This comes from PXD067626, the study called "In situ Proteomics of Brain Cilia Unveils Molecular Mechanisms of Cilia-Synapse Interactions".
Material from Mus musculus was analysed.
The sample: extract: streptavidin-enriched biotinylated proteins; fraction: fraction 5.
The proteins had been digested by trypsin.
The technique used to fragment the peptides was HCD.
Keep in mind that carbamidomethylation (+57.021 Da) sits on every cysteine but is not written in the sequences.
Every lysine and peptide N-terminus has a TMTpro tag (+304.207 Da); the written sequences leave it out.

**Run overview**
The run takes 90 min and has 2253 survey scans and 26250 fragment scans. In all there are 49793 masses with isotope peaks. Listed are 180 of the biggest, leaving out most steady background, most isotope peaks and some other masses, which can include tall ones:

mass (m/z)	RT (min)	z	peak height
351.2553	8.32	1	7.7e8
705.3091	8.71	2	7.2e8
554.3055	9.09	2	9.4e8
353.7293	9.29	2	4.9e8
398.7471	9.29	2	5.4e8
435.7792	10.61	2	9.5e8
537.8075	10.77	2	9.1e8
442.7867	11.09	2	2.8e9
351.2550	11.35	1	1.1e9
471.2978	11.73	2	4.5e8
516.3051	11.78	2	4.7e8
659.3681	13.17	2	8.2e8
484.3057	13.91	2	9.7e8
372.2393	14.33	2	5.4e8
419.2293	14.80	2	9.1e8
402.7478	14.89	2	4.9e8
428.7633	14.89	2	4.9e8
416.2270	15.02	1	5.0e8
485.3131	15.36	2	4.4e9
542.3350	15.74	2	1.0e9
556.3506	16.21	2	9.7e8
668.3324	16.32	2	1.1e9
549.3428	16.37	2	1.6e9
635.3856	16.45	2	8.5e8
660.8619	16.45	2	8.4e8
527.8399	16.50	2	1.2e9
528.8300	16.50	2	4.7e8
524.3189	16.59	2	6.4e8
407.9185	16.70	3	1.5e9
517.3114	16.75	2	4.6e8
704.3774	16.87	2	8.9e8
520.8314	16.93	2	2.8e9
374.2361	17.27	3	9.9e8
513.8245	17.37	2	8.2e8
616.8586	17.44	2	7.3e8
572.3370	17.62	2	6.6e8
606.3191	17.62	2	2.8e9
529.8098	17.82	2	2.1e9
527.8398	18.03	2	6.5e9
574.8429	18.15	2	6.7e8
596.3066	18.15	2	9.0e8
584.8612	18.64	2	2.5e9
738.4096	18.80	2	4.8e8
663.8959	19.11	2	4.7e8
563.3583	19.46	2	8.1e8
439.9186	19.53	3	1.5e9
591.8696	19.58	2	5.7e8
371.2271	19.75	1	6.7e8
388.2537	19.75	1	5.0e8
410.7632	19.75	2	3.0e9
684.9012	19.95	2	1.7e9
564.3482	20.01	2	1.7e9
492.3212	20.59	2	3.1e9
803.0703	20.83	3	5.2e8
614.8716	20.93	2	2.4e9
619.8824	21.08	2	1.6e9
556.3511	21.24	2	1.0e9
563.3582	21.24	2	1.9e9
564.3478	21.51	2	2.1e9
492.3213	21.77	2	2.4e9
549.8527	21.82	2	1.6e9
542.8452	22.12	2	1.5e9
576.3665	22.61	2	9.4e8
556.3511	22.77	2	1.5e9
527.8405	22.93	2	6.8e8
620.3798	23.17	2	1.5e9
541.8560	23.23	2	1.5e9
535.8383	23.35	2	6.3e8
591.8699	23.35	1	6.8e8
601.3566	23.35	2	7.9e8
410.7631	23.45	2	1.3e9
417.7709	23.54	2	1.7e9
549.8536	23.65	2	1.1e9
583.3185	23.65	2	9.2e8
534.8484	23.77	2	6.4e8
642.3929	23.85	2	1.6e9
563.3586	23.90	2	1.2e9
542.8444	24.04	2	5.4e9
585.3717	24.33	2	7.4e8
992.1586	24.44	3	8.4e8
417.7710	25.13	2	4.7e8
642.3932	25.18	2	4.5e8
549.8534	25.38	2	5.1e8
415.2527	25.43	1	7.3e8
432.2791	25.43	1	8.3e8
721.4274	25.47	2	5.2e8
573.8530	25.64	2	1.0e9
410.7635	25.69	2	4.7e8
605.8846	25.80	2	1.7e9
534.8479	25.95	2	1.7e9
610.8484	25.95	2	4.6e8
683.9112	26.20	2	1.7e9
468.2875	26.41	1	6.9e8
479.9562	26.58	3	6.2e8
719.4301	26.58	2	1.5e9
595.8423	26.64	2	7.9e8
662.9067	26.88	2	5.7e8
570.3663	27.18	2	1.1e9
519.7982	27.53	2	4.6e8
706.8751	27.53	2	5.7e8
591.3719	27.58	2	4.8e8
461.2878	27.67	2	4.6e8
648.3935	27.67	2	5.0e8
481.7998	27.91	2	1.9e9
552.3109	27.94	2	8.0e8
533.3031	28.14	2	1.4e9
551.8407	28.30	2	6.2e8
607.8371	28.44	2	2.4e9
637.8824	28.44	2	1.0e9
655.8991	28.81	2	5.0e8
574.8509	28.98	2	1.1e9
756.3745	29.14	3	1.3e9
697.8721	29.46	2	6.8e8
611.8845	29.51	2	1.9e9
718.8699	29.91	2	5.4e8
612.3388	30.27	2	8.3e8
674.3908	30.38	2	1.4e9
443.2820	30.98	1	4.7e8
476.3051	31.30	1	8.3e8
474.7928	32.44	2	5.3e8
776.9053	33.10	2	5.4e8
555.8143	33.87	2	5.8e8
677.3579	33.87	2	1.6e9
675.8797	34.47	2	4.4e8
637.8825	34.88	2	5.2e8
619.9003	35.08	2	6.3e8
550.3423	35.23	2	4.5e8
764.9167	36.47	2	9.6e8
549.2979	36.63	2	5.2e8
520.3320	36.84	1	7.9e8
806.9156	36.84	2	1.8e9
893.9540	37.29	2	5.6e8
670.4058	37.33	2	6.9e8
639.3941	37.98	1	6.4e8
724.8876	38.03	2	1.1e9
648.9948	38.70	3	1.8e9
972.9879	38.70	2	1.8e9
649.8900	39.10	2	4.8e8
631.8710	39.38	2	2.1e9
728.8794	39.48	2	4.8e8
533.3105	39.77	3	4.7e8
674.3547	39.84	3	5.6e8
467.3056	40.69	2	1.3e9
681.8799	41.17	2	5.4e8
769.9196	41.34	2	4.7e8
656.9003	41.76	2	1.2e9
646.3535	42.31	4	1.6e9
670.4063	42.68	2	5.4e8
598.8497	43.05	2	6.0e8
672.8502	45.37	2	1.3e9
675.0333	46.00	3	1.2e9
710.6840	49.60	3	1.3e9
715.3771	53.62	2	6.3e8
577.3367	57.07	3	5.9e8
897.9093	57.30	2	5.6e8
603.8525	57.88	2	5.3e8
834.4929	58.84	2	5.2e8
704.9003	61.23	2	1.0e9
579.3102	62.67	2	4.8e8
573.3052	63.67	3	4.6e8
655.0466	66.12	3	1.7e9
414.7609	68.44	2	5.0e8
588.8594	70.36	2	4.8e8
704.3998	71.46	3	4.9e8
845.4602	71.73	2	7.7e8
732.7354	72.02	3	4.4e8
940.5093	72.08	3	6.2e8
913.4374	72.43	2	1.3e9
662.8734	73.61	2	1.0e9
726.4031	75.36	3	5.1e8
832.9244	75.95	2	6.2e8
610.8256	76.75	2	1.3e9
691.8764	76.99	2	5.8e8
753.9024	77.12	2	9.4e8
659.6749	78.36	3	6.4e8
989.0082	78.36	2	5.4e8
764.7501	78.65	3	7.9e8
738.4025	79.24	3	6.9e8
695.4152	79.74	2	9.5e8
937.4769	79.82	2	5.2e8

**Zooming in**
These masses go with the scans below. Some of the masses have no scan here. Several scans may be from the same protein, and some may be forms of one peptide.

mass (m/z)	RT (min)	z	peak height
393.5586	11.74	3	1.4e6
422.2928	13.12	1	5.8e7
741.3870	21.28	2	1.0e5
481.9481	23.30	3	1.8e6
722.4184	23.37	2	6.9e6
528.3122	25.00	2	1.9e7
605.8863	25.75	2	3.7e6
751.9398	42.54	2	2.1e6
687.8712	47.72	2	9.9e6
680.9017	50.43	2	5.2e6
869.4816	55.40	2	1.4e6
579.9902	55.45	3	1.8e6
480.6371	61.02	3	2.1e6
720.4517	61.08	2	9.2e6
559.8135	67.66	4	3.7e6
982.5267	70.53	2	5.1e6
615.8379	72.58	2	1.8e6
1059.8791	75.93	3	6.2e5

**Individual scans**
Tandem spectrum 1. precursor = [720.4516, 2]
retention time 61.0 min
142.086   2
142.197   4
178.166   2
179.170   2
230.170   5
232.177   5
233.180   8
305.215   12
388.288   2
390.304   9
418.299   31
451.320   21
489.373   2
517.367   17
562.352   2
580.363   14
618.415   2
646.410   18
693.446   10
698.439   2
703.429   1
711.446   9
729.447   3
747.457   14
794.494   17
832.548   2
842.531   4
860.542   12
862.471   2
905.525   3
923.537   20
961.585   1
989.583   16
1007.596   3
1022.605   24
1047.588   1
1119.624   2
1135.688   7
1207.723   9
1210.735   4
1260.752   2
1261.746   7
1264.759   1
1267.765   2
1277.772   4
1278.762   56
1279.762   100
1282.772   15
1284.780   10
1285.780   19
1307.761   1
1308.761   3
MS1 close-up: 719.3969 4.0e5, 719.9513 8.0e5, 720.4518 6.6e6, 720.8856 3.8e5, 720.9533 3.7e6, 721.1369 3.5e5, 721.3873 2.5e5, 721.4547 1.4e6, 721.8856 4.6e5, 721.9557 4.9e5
Ion assignments: 451.32 y1+; 580.36 y2+; 693.45 y3+; 794.49 y4+; 923.54 y5+; 1022.61 y6+; 418.30 b1+; 517.37 b2+; 646.41 b3+; 747.46 b4+; 860.54 b5+; 989.58 b6+; 562.35 y2-H2O+; 905.53 y5-H2O+; 729.45 b4-H2O+; 842.53 b5-H2O+; 390.30 a1+; 489.37 a2+; 618.42 a3+; 832.55 a5+; 961.59 a6+; 711.45 precursor-H2O++; 305.22 tag ion
ID: LVETLEK
Chance of being right: 0.99
Alternative assignments: none in contention
Source protein: Mitogen-activated protein kinase kinase kinase 5 (Map3k5, O35099)

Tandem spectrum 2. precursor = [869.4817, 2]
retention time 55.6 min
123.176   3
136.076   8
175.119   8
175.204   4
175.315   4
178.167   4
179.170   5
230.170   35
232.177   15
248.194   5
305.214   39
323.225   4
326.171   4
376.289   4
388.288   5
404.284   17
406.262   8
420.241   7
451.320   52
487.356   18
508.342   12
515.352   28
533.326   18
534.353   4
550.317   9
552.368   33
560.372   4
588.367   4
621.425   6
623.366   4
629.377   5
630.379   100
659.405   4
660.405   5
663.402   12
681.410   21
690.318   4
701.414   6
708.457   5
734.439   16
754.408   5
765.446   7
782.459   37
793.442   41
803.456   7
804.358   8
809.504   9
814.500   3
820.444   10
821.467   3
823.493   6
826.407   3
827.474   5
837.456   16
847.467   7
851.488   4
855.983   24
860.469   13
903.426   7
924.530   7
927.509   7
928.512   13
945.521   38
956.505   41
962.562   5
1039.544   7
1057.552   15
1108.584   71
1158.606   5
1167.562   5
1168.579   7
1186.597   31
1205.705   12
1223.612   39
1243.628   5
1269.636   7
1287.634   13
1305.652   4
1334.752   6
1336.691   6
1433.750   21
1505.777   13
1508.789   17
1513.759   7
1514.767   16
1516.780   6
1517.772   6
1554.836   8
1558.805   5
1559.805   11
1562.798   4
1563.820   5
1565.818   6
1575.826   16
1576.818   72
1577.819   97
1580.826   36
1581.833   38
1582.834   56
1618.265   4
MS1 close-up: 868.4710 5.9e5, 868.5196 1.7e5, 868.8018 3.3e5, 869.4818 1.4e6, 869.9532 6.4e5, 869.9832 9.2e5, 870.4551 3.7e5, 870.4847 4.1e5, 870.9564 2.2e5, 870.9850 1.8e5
Ion assignments: 451.32 y1+; 552.37 y2+; 681.41 y3+; 782.46 y4+; 945.52 y5+; 1108.58 y6+; 1223.61 y7+; 1336.69 y8+; 515.35 b2+; 630.38 b3+; 793.44 b4+; 956.51 b5+; 1057.55 b6+; 1186.60 b7+; 1287.63 b8+; 534.35 y2-H2O+; 663.40 y3-H2O+; 927.51 y5-H2O+; 1039.54 b6-H2O+; 1168.58 b7-H2O+; 1269.64 b8-H2O+; 487.36 a2+; 765.45 a4+; 928.51 a5+; 1158.61 a7+; 860.47 precursor-H2O++; 136.08 imm Y; 305.21 tag ion
ID: PIDYYTETK
Chance of being right: 0.99
Alternative assignments: none in contention
Source protein: Sterol-4-alpha-carboxylate 3-dehydrogenase, decarboxylating (Nsdhl, Q9R1J0)

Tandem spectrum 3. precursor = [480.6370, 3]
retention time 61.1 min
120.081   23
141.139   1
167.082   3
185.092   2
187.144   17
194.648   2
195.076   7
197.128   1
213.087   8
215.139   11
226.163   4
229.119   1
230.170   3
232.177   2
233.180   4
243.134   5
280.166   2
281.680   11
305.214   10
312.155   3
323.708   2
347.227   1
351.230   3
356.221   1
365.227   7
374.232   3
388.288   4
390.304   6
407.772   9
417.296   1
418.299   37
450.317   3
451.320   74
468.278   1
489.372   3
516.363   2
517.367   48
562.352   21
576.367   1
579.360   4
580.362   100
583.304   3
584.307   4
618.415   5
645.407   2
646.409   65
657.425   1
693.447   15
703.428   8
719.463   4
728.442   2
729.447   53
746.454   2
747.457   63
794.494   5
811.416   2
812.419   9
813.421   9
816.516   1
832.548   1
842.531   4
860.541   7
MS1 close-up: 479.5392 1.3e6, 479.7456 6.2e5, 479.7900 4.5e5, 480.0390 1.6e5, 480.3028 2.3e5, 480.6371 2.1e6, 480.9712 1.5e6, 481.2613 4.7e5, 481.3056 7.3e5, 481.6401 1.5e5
Same neutral mass as scan 1, in a different charge state and at about the same time. The peaks in common include scan 1's b2+, b3+, b4+, b5+, y1+, y2+, y3+ and y4+.
Ion assignments: 451.32 y1+; 226.16 y1++; 580.36 y2+; 693.45 y3+; 347.23 y3++; 794.49 y4+; 418.30 b1+; 517.37 b2+; 646.41 b3+; 747.46 b4+; 860.54 b5+; 562.35 y2-H2O+; 281.68 y2-H2O++; 729.45 b4-H2O+; 842.53 b5-H2O+; 390.30 a1+; 489.37 a2+; 618.42 a3+; 719.46 a4+; 832.55 a5+; 187.14 int TL-CO; 197.13 int TL-H2O; 215.14 int TL; 229.12 int VE; 243.13 int LE; 305.21 tag ion
ID: LVETLEK
Chance of being right: 0.98
Alternative assignments: none in contention
Source protein: Mitogen-activated protein kinase kinase kinase 5 (Map3k5, O35099)

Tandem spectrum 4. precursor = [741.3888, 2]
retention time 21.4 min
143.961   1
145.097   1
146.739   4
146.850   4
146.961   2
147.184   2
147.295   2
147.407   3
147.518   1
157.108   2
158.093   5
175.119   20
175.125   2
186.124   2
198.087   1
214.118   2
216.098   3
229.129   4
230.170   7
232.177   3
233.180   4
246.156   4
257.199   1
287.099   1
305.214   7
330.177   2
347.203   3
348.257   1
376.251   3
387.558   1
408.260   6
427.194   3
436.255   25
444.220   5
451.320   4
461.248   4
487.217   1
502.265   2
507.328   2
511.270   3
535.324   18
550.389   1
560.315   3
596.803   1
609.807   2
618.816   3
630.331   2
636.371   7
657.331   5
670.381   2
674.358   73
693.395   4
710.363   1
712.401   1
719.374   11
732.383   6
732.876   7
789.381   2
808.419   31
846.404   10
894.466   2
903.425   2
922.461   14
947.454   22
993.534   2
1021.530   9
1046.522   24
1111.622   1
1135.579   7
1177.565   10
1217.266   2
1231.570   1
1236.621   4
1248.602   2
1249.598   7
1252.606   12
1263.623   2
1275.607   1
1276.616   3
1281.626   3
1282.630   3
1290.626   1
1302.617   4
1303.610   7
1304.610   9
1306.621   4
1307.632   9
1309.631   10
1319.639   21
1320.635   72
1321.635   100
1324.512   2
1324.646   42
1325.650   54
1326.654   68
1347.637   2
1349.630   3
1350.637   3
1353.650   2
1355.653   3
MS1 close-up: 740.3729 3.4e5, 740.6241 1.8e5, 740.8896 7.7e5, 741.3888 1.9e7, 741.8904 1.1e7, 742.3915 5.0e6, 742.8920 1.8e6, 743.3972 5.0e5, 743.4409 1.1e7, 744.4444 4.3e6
Ion assignments: 175.12 y1+; 246.16 y2+; 347.20 y3+; 461.25 y4+; 560.32 y5+; 674.36 y6+; 789.38 y7+; 846.40 y8+; 947.45 y9+; 1046.52 y10+; 436.26 b1+; 535.32 b2+; 636.37 b3+; 693.40 b4+; 808.42 b5+; 922.46 b6+; 1021.53 b7+; 1135.58 b8+; 1236.62 b9+; 157.11 y1-H2O+; 158.09 y1-NH3+; 229.13 y2-NH3+; 330.18 y3-NH3+; 444.22 y4-NH3+; 657.33 y6-NH3+; 1290.63 b10-NH3+; 408.26 a1+; 507.33 a2+; 894.47 a6+; 993.53 a7+; 732.38 precursor-H2O++; 732.88 precursor-NH3++; 287.10 int GDN; 305.21 tag ion
ID: MVTGDNVNTAR
Chance of being right: 0.99
Alternative assignments: none in contention
Source protein: Plasma membrane calcium-transporting ATPase 4 (Atp2b4, Q6Q477)

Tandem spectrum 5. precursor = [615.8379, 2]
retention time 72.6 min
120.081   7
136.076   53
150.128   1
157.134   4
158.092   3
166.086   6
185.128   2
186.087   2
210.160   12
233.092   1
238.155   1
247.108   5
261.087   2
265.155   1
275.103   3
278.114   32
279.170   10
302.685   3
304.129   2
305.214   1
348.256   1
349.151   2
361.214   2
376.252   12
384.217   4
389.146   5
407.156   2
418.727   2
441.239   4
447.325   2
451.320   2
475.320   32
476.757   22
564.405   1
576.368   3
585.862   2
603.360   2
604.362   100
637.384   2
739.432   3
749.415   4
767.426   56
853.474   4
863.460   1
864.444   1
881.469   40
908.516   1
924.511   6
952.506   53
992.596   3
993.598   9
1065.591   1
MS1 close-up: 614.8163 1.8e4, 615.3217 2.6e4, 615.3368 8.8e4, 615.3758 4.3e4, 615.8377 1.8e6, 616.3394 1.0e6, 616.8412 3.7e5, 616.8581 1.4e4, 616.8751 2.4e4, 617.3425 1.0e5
Ion assignments: 166.09 y1+; 279.17 y2+; 376.25 b1+; 475.32 b2+; 604.36 b3+; 767.43 b4+; 881.47 b5+; 952.51 b6+; 1065.59 b7+; 749.42 b4-H2O+; 863.46 b5-H2O+; 864.44 b5-NH3+; 348.26 a1+; 447.33 a2+; 576.37 a3+; 739.43 a4+; 853.47 a5+; 924.51 a6+; 157.13 int AL-CO; 158.09 int NA-CO; 185.13 int AL; 186.09 int NA; 278.11 int YN; 349.15 int YNA; 389.15 int EYN-H2O; 407.16 int EYN; 120.08 imm F; 136.08 imm Y; 305.21 tag ion
ID: AVEYNALF
Chance of being right: 0.99
Alternative assignments: none in contention
Source protein: AP-1 complex subunit gamma-1 (Ap1g1, P22892)

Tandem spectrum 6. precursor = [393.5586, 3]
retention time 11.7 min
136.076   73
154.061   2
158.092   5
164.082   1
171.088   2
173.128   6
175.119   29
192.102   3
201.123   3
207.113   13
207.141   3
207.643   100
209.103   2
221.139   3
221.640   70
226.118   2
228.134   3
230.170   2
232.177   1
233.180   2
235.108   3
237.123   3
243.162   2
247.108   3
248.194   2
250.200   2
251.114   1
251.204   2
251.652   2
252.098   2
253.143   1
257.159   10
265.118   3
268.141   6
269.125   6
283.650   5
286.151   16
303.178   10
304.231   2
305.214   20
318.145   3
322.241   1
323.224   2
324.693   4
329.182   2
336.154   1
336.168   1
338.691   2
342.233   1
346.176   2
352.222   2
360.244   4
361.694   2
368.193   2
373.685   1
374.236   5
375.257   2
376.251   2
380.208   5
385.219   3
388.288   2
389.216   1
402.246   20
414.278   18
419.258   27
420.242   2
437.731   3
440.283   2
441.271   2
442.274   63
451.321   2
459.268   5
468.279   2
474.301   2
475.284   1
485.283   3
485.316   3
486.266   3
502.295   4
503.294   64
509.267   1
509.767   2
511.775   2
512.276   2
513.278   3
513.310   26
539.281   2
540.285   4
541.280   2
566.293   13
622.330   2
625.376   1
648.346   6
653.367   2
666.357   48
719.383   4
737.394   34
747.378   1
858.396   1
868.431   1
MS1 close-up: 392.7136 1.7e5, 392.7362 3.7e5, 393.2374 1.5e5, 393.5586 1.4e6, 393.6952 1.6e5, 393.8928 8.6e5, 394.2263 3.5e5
Ion assignments: 175.12 y1+; 303.18 y2+; 402.25 y3+; 503.29 y4+; 666.36 y5+; 737.39 y6+; 442.27 b1+; 221.64 b1++; 513.31 b2+; 257.16 b2++; 338.69 b3++; 389.22 b4++; 158.09 y1-NH3+; 286.15 y2-NH3+; 385.22 y3-NH3+; 485.28 y4-H2O+; 486.27 y4-NH3+; 648.35 y5-H2O+; 719.38 y6-H2O+; 380.21 b4-H2O++; 414.28 a1+; 485.32 a2+; 173.13 int TV-CO; 201.12 int TV; 207.11 int AY-CO; 228.13 int VQ; 235.11 int AY; 237.12 int YT-CO; 247.11 int YT-H2O; 265.12 int YT; 318.15 int AYT-H2O; 329.18 int TVQ; 336.15 int AYT; 136.08 imm Y; 305.21 tag ion
ID: HAYTVQR
Chance of being right: 0.99
Alternative assignments: none in contention
Source protein: AP-1 complex subunit gamma-1 (Ap1g1, P22892)

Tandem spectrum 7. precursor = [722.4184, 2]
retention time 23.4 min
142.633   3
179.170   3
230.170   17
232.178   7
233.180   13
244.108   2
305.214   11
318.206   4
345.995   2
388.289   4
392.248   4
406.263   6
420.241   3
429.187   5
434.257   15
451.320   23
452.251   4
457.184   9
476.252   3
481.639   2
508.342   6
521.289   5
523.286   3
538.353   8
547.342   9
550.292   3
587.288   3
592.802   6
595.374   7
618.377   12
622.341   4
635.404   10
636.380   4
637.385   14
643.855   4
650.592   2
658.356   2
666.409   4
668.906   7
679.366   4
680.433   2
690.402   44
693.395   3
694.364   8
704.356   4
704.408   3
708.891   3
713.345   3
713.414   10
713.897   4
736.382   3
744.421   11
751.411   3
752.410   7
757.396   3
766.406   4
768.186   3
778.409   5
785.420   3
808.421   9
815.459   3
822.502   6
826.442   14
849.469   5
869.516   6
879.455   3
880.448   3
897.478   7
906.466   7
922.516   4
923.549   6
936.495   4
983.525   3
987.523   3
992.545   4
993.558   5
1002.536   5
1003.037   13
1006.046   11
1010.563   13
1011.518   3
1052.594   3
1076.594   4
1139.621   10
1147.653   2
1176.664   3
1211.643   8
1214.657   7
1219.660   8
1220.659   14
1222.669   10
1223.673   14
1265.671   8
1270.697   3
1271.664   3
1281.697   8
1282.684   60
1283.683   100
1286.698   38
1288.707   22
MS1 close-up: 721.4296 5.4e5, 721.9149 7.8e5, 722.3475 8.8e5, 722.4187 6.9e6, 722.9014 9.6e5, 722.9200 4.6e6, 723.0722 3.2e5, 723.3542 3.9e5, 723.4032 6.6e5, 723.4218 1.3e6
Ion assignments: 451.32 y1+; 508.34 y2+; 595.37 y3+; 822.50 y6+; 923.55 y7+; 1052.59 y8+; 392.25 b1+; 521.29 b2+; 622.34 b3+; 679.37 b4+; 736.38 b5+; 849.47 b6+; 936.50 b7+; 713.41 precursor-H2O++; 305.21 tag ion
ID: SETGGLSGK
Chance of being right: 0.90
Alternative assignments: none in contention
Source protein: Dihydroorotate dehydrogenase (quinone), mitochondrial (Dhodh, O35435)

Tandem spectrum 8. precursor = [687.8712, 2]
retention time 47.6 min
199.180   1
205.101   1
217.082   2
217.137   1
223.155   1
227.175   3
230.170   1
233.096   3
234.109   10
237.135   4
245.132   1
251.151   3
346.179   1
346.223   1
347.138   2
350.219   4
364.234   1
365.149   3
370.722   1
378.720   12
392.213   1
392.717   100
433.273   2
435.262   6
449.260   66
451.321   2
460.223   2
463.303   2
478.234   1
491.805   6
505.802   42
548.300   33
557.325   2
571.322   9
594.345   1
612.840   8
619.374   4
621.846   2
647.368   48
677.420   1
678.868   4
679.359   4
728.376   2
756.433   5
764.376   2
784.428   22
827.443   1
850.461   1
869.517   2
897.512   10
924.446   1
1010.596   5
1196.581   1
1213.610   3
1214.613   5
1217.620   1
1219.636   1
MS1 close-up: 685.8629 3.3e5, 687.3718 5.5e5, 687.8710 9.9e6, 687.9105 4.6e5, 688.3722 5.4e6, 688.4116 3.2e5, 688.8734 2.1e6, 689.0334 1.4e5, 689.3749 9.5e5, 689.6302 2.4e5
Ion assignments: 234.11 y2+; 365.15 y3+; 478.23 y4+; 728.38 y6+; 827.44 y7+; 433.27 b1+; 548.30 b2+; 647.37 b3+; 784.43 b4+; 392.72 b4++; 897.51 b5+; 449.26 b5++; 1010.60 b6+; 505.80 b6++; 571.32 b7++; 621.85 b8++; 217.08 y2-NH3+; 347.14 y3-H2O+; 460.22 y4-H2O+; 612.84 b8-H2O++; 619.37 a3+; 756.43 a4+; 869.52 a5+; 678.87 precursor-H2O++; 679.36 precursor-NH3++; 199.18 int LL-CO; 205.10 int MT-CO; 217.14 int LM-CO; 223.16 int HL-CO; 227.18 int LL; 233.10 int MT; 237.14 int VH; 245.13 int LM; 251.15 int HL; 346.18 int LMT; 350.22 int VHL; 364.23 int HLL; 463.30 int VHLL
ID: QDVHLLMTN
Chance of being right: 0.99
Alternative assignments: none in contention
Source protein: AP-1 complex subunit gamma-1 (Ap1g1, P22892)

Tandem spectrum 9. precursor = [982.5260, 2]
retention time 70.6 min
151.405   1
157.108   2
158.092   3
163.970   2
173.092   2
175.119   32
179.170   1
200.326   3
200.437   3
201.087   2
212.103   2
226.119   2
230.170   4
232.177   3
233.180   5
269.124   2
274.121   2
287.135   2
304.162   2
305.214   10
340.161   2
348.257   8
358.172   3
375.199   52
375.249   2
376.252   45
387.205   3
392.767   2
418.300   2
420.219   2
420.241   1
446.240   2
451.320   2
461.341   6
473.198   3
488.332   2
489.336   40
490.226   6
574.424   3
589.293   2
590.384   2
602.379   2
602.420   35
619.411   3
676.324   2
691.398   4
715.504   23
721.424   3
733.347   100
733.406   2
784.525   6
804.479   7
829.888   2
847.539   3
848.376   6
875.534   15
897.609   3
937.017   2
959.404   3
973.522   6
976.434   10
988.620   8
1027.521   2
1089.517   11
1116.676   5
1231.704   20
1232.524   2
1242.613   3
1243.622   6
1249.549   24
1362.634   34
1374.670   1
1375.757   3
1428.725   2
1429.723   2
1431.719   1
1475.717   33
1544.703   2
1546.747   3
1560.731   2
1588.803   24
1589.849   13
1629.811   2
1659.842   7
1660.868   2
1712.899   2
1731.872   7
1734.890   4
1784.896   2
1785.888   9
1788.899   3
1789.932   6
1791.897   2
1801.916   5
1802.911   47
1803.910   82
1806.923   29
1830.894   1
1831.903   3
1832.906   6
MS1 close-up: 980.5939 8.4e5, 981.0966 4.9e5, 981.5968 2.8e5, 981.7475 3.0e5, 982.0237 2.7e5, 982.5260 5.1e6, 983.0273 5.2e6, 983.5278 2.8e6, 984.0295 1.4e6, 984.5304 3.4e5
Ion assignments: 175.12 y1+; 375.20 y3+; 446.24 y4+; 1374.67 y12+; 1475.72 y13+; 1546.75 y14+; 418.30 b1+; 489.34 b2+; 590.38 b3+; 1589.85 b12+; 1789.93 b14+; 157.11 y1-H2O+; 158.09 y1-NH3+; 358.17 y3-NH3+; 461.34 a2+; 973.52 precursor-H2O++; 305.21 tag ion
ID: LATFFSDSFVVAEAR
Chance of being right: 0.20
Alternative assignments: LATFFSDSFVVAAER, 0.15
The order of two neighbouring residues is in doubt.
Source protein: GPI ethanolamine phosphate transferase 3, catalytic subunit (Pigo, Q5DU55), if the peptide is right

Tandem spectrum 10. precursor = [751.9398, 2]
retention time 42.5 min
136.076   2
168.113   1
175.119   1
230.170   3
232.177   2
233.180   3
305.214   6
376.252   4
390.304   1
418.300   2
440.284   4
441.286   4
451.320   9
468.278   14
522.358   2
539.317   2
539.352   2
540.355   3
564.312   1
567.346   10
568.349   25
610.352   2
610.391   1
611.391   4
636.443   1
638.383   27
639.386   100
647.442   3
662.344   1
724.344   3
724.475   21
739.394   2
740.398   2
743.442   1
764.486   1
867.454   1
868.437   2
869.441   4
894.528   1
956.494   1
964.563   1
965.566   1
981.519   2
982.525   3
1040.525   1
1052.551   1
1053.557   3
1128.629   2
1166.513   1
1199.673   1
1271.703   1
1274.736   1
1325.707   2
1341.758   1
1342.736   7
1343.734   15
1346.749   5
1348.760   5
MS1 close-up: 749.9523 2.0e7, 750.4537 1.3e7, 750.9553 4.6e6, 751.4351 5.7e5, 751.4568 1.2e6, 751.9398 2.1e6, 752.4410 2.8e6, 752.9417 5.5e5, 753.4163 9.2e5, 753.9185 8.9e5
Ion assignments: 451.32 y1+; 522.36 y2+; 764.49 y4+; 964.56 y6+; 564.31 y7++; 376.25 b1+; 539.32 b2+; 610.35 b3+; 739.39 b4+; 868.44 b5+; 981.52 b6+; 1052.55 b7+; 136.08 imm Y; 305.21 tag ion; 965.57 y6+ isotope
ID: AYAEELAK
Chance of being right: 0.90
Alternative assignments: none in contention
Source protein: Very-long-chain 3-oxoacyl-CoA reductase (Hsd17b12, O70503)

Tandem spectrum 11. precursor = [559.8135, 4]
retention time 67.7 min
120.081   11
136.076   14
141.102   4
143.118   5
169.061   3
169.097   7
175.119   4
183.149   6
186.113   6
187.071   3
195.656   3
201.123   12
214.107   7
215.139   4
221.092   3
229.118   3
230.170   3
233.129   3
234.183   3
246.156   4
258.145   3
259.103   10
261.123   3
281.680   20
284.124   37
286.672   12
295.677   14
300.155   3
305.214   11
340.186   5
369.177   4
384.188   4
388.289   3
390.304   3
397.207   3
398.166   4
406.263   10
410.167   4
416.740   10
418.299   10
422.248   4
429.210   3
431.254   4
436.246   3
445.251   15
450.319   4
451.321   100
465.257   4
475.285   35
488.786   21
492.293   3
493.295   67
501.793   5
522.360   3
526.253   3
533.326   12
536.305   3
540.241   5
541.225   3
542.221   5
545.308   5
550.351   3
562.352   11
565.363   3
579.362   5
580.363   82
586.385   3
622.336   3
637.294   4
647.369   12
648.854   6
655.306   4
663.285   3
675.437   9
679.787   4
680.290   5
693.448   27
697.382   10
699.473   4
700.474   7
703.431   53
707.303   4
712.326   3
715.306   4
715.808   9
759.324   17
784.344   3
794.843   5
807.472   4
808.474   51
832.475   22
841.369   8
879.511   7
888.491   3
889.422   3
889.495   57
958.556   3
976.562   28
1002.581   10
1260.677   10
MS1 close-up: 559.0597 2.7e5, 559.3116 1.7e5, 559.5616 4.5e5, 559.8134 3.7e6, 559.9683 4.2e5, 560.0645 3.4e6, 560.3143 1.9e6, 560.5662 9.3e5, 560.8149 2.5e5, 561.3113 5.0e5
Ion assignments: 451.32 y1+; 580.36 y2+; 693.45 y3+; 808.47 y4+; 879.51 y5+; 976.56 y6+; 488.79 y6++; 406.26 b1+; 493.30 b2+; 703.43 b4+; 832.48 b5+; 889.50 b6+; 1002.58 b7+; 1260.68 b10+; 281.68 y2-H2O++; 675.44 y3-H2O+; 431.25 y5-H2O++; 958.56 y6-H2O+; 475.29 b2-H2O+; 562.35 a3+; 141.10 int PA-CO; 169.06 int EG-H2O; 169.10 int PA; 187.07 int EG; 201.12 int LS; 229.12 int DL; 258.15 int GLS; 259.10 int SGN; 284.12 int PAD; 300.16 int IEG; 340.19 int PIE; 397.21 int PIEG; 398.17 int NPAD; 526.25 int PADLE; 305.21 tag ion
ID: TSPIEGLSGNPADLEK
Chance of being right: 0.99
Alternative assignments: none in contention
Source protein: Plasma membrane calcium-transporting ATPase 4 (Atp2b4, Q6Q477)

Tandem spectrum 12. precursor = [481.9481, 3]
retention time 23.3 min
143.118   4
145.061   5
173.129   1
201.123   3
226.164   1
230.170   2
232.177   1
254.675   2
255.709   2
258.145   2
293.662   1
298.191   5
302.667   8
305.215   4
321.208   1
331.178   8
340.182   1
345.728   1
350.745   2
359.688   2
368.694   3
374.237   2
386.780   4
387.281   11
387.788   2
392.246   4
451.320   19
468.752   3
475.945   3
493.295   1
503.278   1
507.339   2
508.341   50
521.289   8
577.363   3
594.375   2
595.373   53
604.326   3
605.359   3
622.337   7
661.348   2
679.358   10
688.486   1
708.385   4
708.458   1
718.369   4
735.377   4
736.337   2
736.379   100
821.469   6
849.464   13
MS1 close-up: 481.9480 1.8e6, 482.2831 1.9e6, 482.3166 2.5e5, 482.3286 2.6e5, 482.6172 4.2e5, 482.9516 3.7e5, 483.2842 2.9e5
The same neutral mass as scan 7, in a different charge state and at about the same time. Recurring here: scan 7's b2+, b3+, b4+, b5+, b6+, y1+, y2+ and y3+.
Ion assignments: 451.32 y1+; 226.16 y1++; 508.34 y2+; 254.68 y2++; 595.37 y3+; 298.19 y3++; 708.46 y4+; 392.25 b1+; 521.29 b2+; 622.34 b3+; 679.36 b4+; 736.38 b5+; 849.46 b6+; 577.36 y3-H2O+; 345.73 y4-H2O++; 374.24 y5-H2O++; 503.28 b2-H2O+; 604.33 b3-H2O+; 661.35 b4-H2O+; 718.37 b5-H2O+; 493.30 a2+; 708.39 a5+; 821.47 a6+; 475.95 precursor-H2O+++; 145.06 int SG; 173.13 int LS-CO; 201.12 int LS; 258.15 int GLS; 305.22 tag ion
ID: SETGGLSGK
Chance of being right: 0.99
Alternative assignments: none in contention
Source protein: Dihydroorotate dehydrogenase (quinone), mitochondrial (Dhodh, O35435)

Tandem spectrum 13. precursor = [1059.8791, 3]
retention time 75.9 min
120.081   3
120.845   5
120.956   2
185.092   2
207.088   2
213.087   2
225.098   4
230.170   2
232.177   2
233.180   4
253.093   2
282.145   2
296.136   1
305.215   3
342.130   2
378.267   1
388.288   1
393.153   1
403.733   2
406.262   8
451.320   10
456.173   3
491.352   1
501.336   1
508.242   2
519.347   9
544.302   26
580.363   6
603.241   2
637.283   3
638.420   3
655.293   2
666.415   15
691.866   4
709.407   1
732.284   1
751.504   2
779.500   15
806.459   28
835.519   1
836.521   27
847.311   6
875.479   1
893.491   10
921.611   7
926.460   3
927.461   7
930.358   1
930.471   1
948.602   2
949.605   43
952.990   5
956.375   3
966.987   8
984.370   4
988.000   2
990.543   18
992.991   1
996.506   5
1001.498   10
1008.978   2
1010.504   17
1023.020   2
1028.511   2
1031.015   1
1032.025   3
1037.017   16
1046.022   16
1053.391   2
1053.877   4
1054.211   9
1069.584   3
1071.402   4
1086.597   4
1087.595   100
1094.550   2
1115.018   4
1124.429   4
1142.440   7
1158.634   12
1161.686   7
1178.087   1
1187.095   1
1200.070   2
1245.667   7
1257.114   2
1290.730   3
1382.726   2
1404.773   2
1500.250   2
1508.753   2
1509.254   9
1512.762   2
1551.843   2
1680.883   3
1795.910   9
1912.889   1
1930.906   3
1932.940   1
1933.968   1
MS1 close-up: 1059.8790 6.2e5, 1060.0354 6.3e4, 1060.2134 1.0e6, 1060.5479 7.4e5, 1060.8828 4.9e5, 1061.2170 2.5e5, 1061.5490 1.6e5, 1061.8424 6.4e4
Ion assignments: 451.32 y1+; 580.36 y2+; 709.41 y3+; 806.46 y4+; 403.73 y4++; 893.49 y5+; 990.54 y6+; 1087.60 y7+; 544.30 y7++; 1158.63 y8+; 1245.67 y9+; 1382.73 y10+; 691.87 y10++; 1008.98 y15++; 1115.02 y17++; 1200.07 y19++; 406.26 b1+; 519.35 b2+; 666.42 b3+; 779.50 b4+; 836.52 b5+; 949.61 b6+; 1161.69 b8+; 1290.73 b9+; 1404.77 b10+; 1551.84 b11+; 1680.88 b12+; 1795.91 b13+; 966.99 b14++; 1010.50 b15++; 1046.02 b16++; 1094.55 b17++; 875.48 y5-H2O+; 1069.58 y7-H2O+; 501.34 b2-H2O+; 1001.50 b15-H2O++; 1037.02 b16-H2O++; 1178.09 b19-NH3++; 378.27 a1+; 491.35 a2+; 638.42 a3+; 751.50 a4+; 921.61 a6+; 1053.88 precursor-H2O+++; 1054.21 precursor-NH3+++; 185.09 int PS; 207.09 int HS-H2O; 213.09 int PD; 225.10 int HS; 253.09 int DH; 282.15 int PPS; 296.14 int HSA; 342.13 int PDE; 456.17 int PDEN; 508.24 int PPSPE; 603.24 int PDENF; 637.28 int PPSPEE; 732.28 int PDENFE; 120.08 imm F; 305.22 tag ion
ID: TLFLGIPDENFEDHSAPPSPEEK
Chance of being right: 0.99
Alternative assignments: none in contention
Source protein: Mitogen-activated protein kinase kinase kinase 5 (Map3k5, O35099)

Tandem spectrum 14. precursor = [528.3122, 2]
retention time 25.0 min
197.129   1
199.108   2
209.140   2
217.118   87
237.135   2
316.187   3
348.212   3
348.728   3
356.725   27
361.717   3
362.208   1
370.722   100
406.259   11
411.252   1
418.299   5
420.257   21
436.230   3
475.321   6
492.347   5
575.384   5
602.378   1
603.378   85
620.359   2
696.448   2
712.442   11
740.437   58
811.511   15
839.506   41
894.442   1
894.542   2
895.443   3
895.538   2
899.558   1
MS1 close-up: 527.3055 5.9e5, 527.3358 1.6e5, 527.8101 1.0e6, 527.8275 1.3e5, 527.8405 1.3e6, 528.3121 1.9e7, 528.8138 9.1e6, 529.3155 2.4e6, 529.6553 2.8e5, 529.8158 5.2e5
Ion assignments: 217.12 y2+; 316.19 y3+; 418.30 b1+; 475.32 b2+; 603.38 b3+; 740.44 b4+; 370.72 b4++; 839.51 b5+; 420.26 b5++; 199.11 y2-H2O+; 361.72 b4-H2O++; 362.21 b4-NH3++; 411.25 b5-H2O++; 575.38 a3+; 712.44 a4+; 811.51 a5+; 197.13 int VP; 209.14 int HV-CO; 237.14 int HV
ID: LGQHVPT
Chance of being right: 0.95
Alternative assignments: none in contention
Source protein: Small COPII coat GTPase SAR1A (Sar1a, P36536) (or a close relative)

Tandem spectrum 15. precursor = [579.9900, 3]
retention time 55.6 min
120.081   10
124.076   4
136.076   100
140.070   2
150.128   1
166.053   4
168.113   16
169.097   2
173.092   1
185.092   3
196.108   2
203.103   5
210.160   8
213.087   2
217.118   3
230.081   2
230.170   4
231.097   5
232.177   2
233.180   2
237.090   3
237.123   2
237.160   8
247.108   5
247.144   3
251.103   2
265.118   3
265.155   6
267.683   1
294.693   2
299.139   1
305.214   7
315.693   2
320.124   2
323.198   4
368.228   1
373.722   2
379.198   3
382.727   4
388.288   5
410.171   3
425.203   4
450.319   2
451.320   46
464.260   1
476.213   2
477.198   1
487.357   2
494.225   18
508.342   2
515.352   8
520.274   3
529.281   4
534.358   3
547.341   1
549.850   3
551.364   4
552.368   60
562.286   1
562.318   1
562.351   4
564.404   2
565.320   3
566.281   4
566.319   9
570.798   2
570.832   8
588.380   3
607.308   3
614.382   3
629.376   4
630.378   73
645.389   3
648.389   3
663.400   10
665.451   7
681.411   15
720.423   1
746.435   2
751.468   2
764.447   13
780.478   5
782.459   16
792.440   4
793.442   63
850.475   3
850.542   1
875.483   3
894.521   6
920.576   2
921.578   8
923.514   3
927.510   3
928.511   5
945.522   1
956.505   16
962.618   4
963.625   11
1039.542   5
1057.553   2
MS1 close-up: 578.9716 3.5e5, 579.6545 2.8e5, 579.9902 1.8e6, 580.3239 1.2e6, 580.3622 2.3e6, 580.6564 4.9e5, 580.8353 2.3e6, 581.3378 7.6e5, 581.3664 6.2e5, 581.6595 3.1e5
The same neutral mass as scan 2, in a different charge state and at about the same time. The peaks in common include that scan's b4+, b5+, b6+, y1+, y2+, y3+, y4+ and y5+.
Ion assignments: 451.32 y1+; 552.37 y2+; 681.41 y3+; 782.46 y4+; 945.52 y5+; 515.35 b2+; 630.38 b3+; 793.44 b4+; 956.51 b5+; 1057.55 b6+; 534.36 y2-H2O+; 267.68 y2-H2O++; 663.40 y3-H2O+; 764.45 y4-H2O+; 382.73 y4-H2O++; 927.51 y5-H2O+; 464.26 y5-H2O++; 1039.54 b6-H2O+; 487.36 a2+; 928.51 a5+; 203.10 int TE-CO; 213.09 int TE-H2O; 231.10 int TE; 237.12 int YT-CO; 247.11 int YT-H2O; 265.12 int YT; 136.08 imm Y; 305.21 tag ion
ID: PIDYYTETK
Chance of being right: 0.99
Alternative assignments: none in contention
Source protein: Sterol-4-alpha-carboxylate 3-dehydrogenase, decarboxylating (Nsdhl, Q9R1J0)

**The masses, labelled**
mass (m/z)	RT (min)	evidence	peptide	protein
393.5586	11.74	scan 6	HAYTVQR	Ap1g1
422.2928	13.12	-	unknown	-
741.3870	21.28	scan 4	MVTGDNVNTAR	Atp2b4
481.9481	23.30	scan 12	SETGGLSGK	Dhodh
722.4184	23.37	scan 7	SETGGLSGK	Dhodh
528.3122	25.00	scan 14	LGQHVPT	Sar1a (or a close relative)
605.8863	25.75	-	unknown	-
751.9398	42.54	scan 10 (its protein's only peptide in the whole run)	AYAEELAK	Hsd17b12 (rests on one peptide)
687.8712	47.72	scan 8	QDVHLLMTN	Ap1g1
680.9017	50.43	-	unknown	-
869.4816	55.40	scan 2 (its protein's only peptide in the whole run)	PIDYYTETK	Nsdhl (rests on one peptide)
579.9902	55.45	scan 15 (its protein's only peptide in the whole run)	PIDYYTETK	Nsdhl (rests on one peptide)
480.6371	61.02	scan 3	LVETLEK	Map3k5
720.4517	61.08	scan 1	LVETLEK	Map3k5
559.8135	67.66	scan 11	TSPIEGLSGNPADLEK	Atp2b4
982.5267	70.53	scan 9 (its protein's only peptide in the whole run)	LATFFSDSFVVAEAR (only a guess)	Pigo, if the peptide is right (rests on one peptide)
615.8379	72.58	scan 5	AVEYNALF	Ap1g1
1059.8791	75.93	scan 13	TLFLGIPDENFEDHSAPPSPEEK	Map3k5

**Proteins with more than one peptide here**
- Scans 1, 3 and 13: 2 peptides of Mitogen-activated protein kinase kinase kinase 5 (Map3k5, O35099). These scans cover residues 340-346 and 1022-1044 of its 1380 residues.
- Scans 4 and 11: 2 peptides of Plasma membrane calcium-transporting ATPase 4 (Atp2b4, Q6Q477). These scans cover residues 60-75 and 695-705 of its 1205 residues.
- Scans 5, 6 and 8: 3 peptides of AP-1 complex subunit gamma-1 (Ap1g1, P22892). These scans cover residues 97-105, 452-458 and 563-570 of its 822 residues.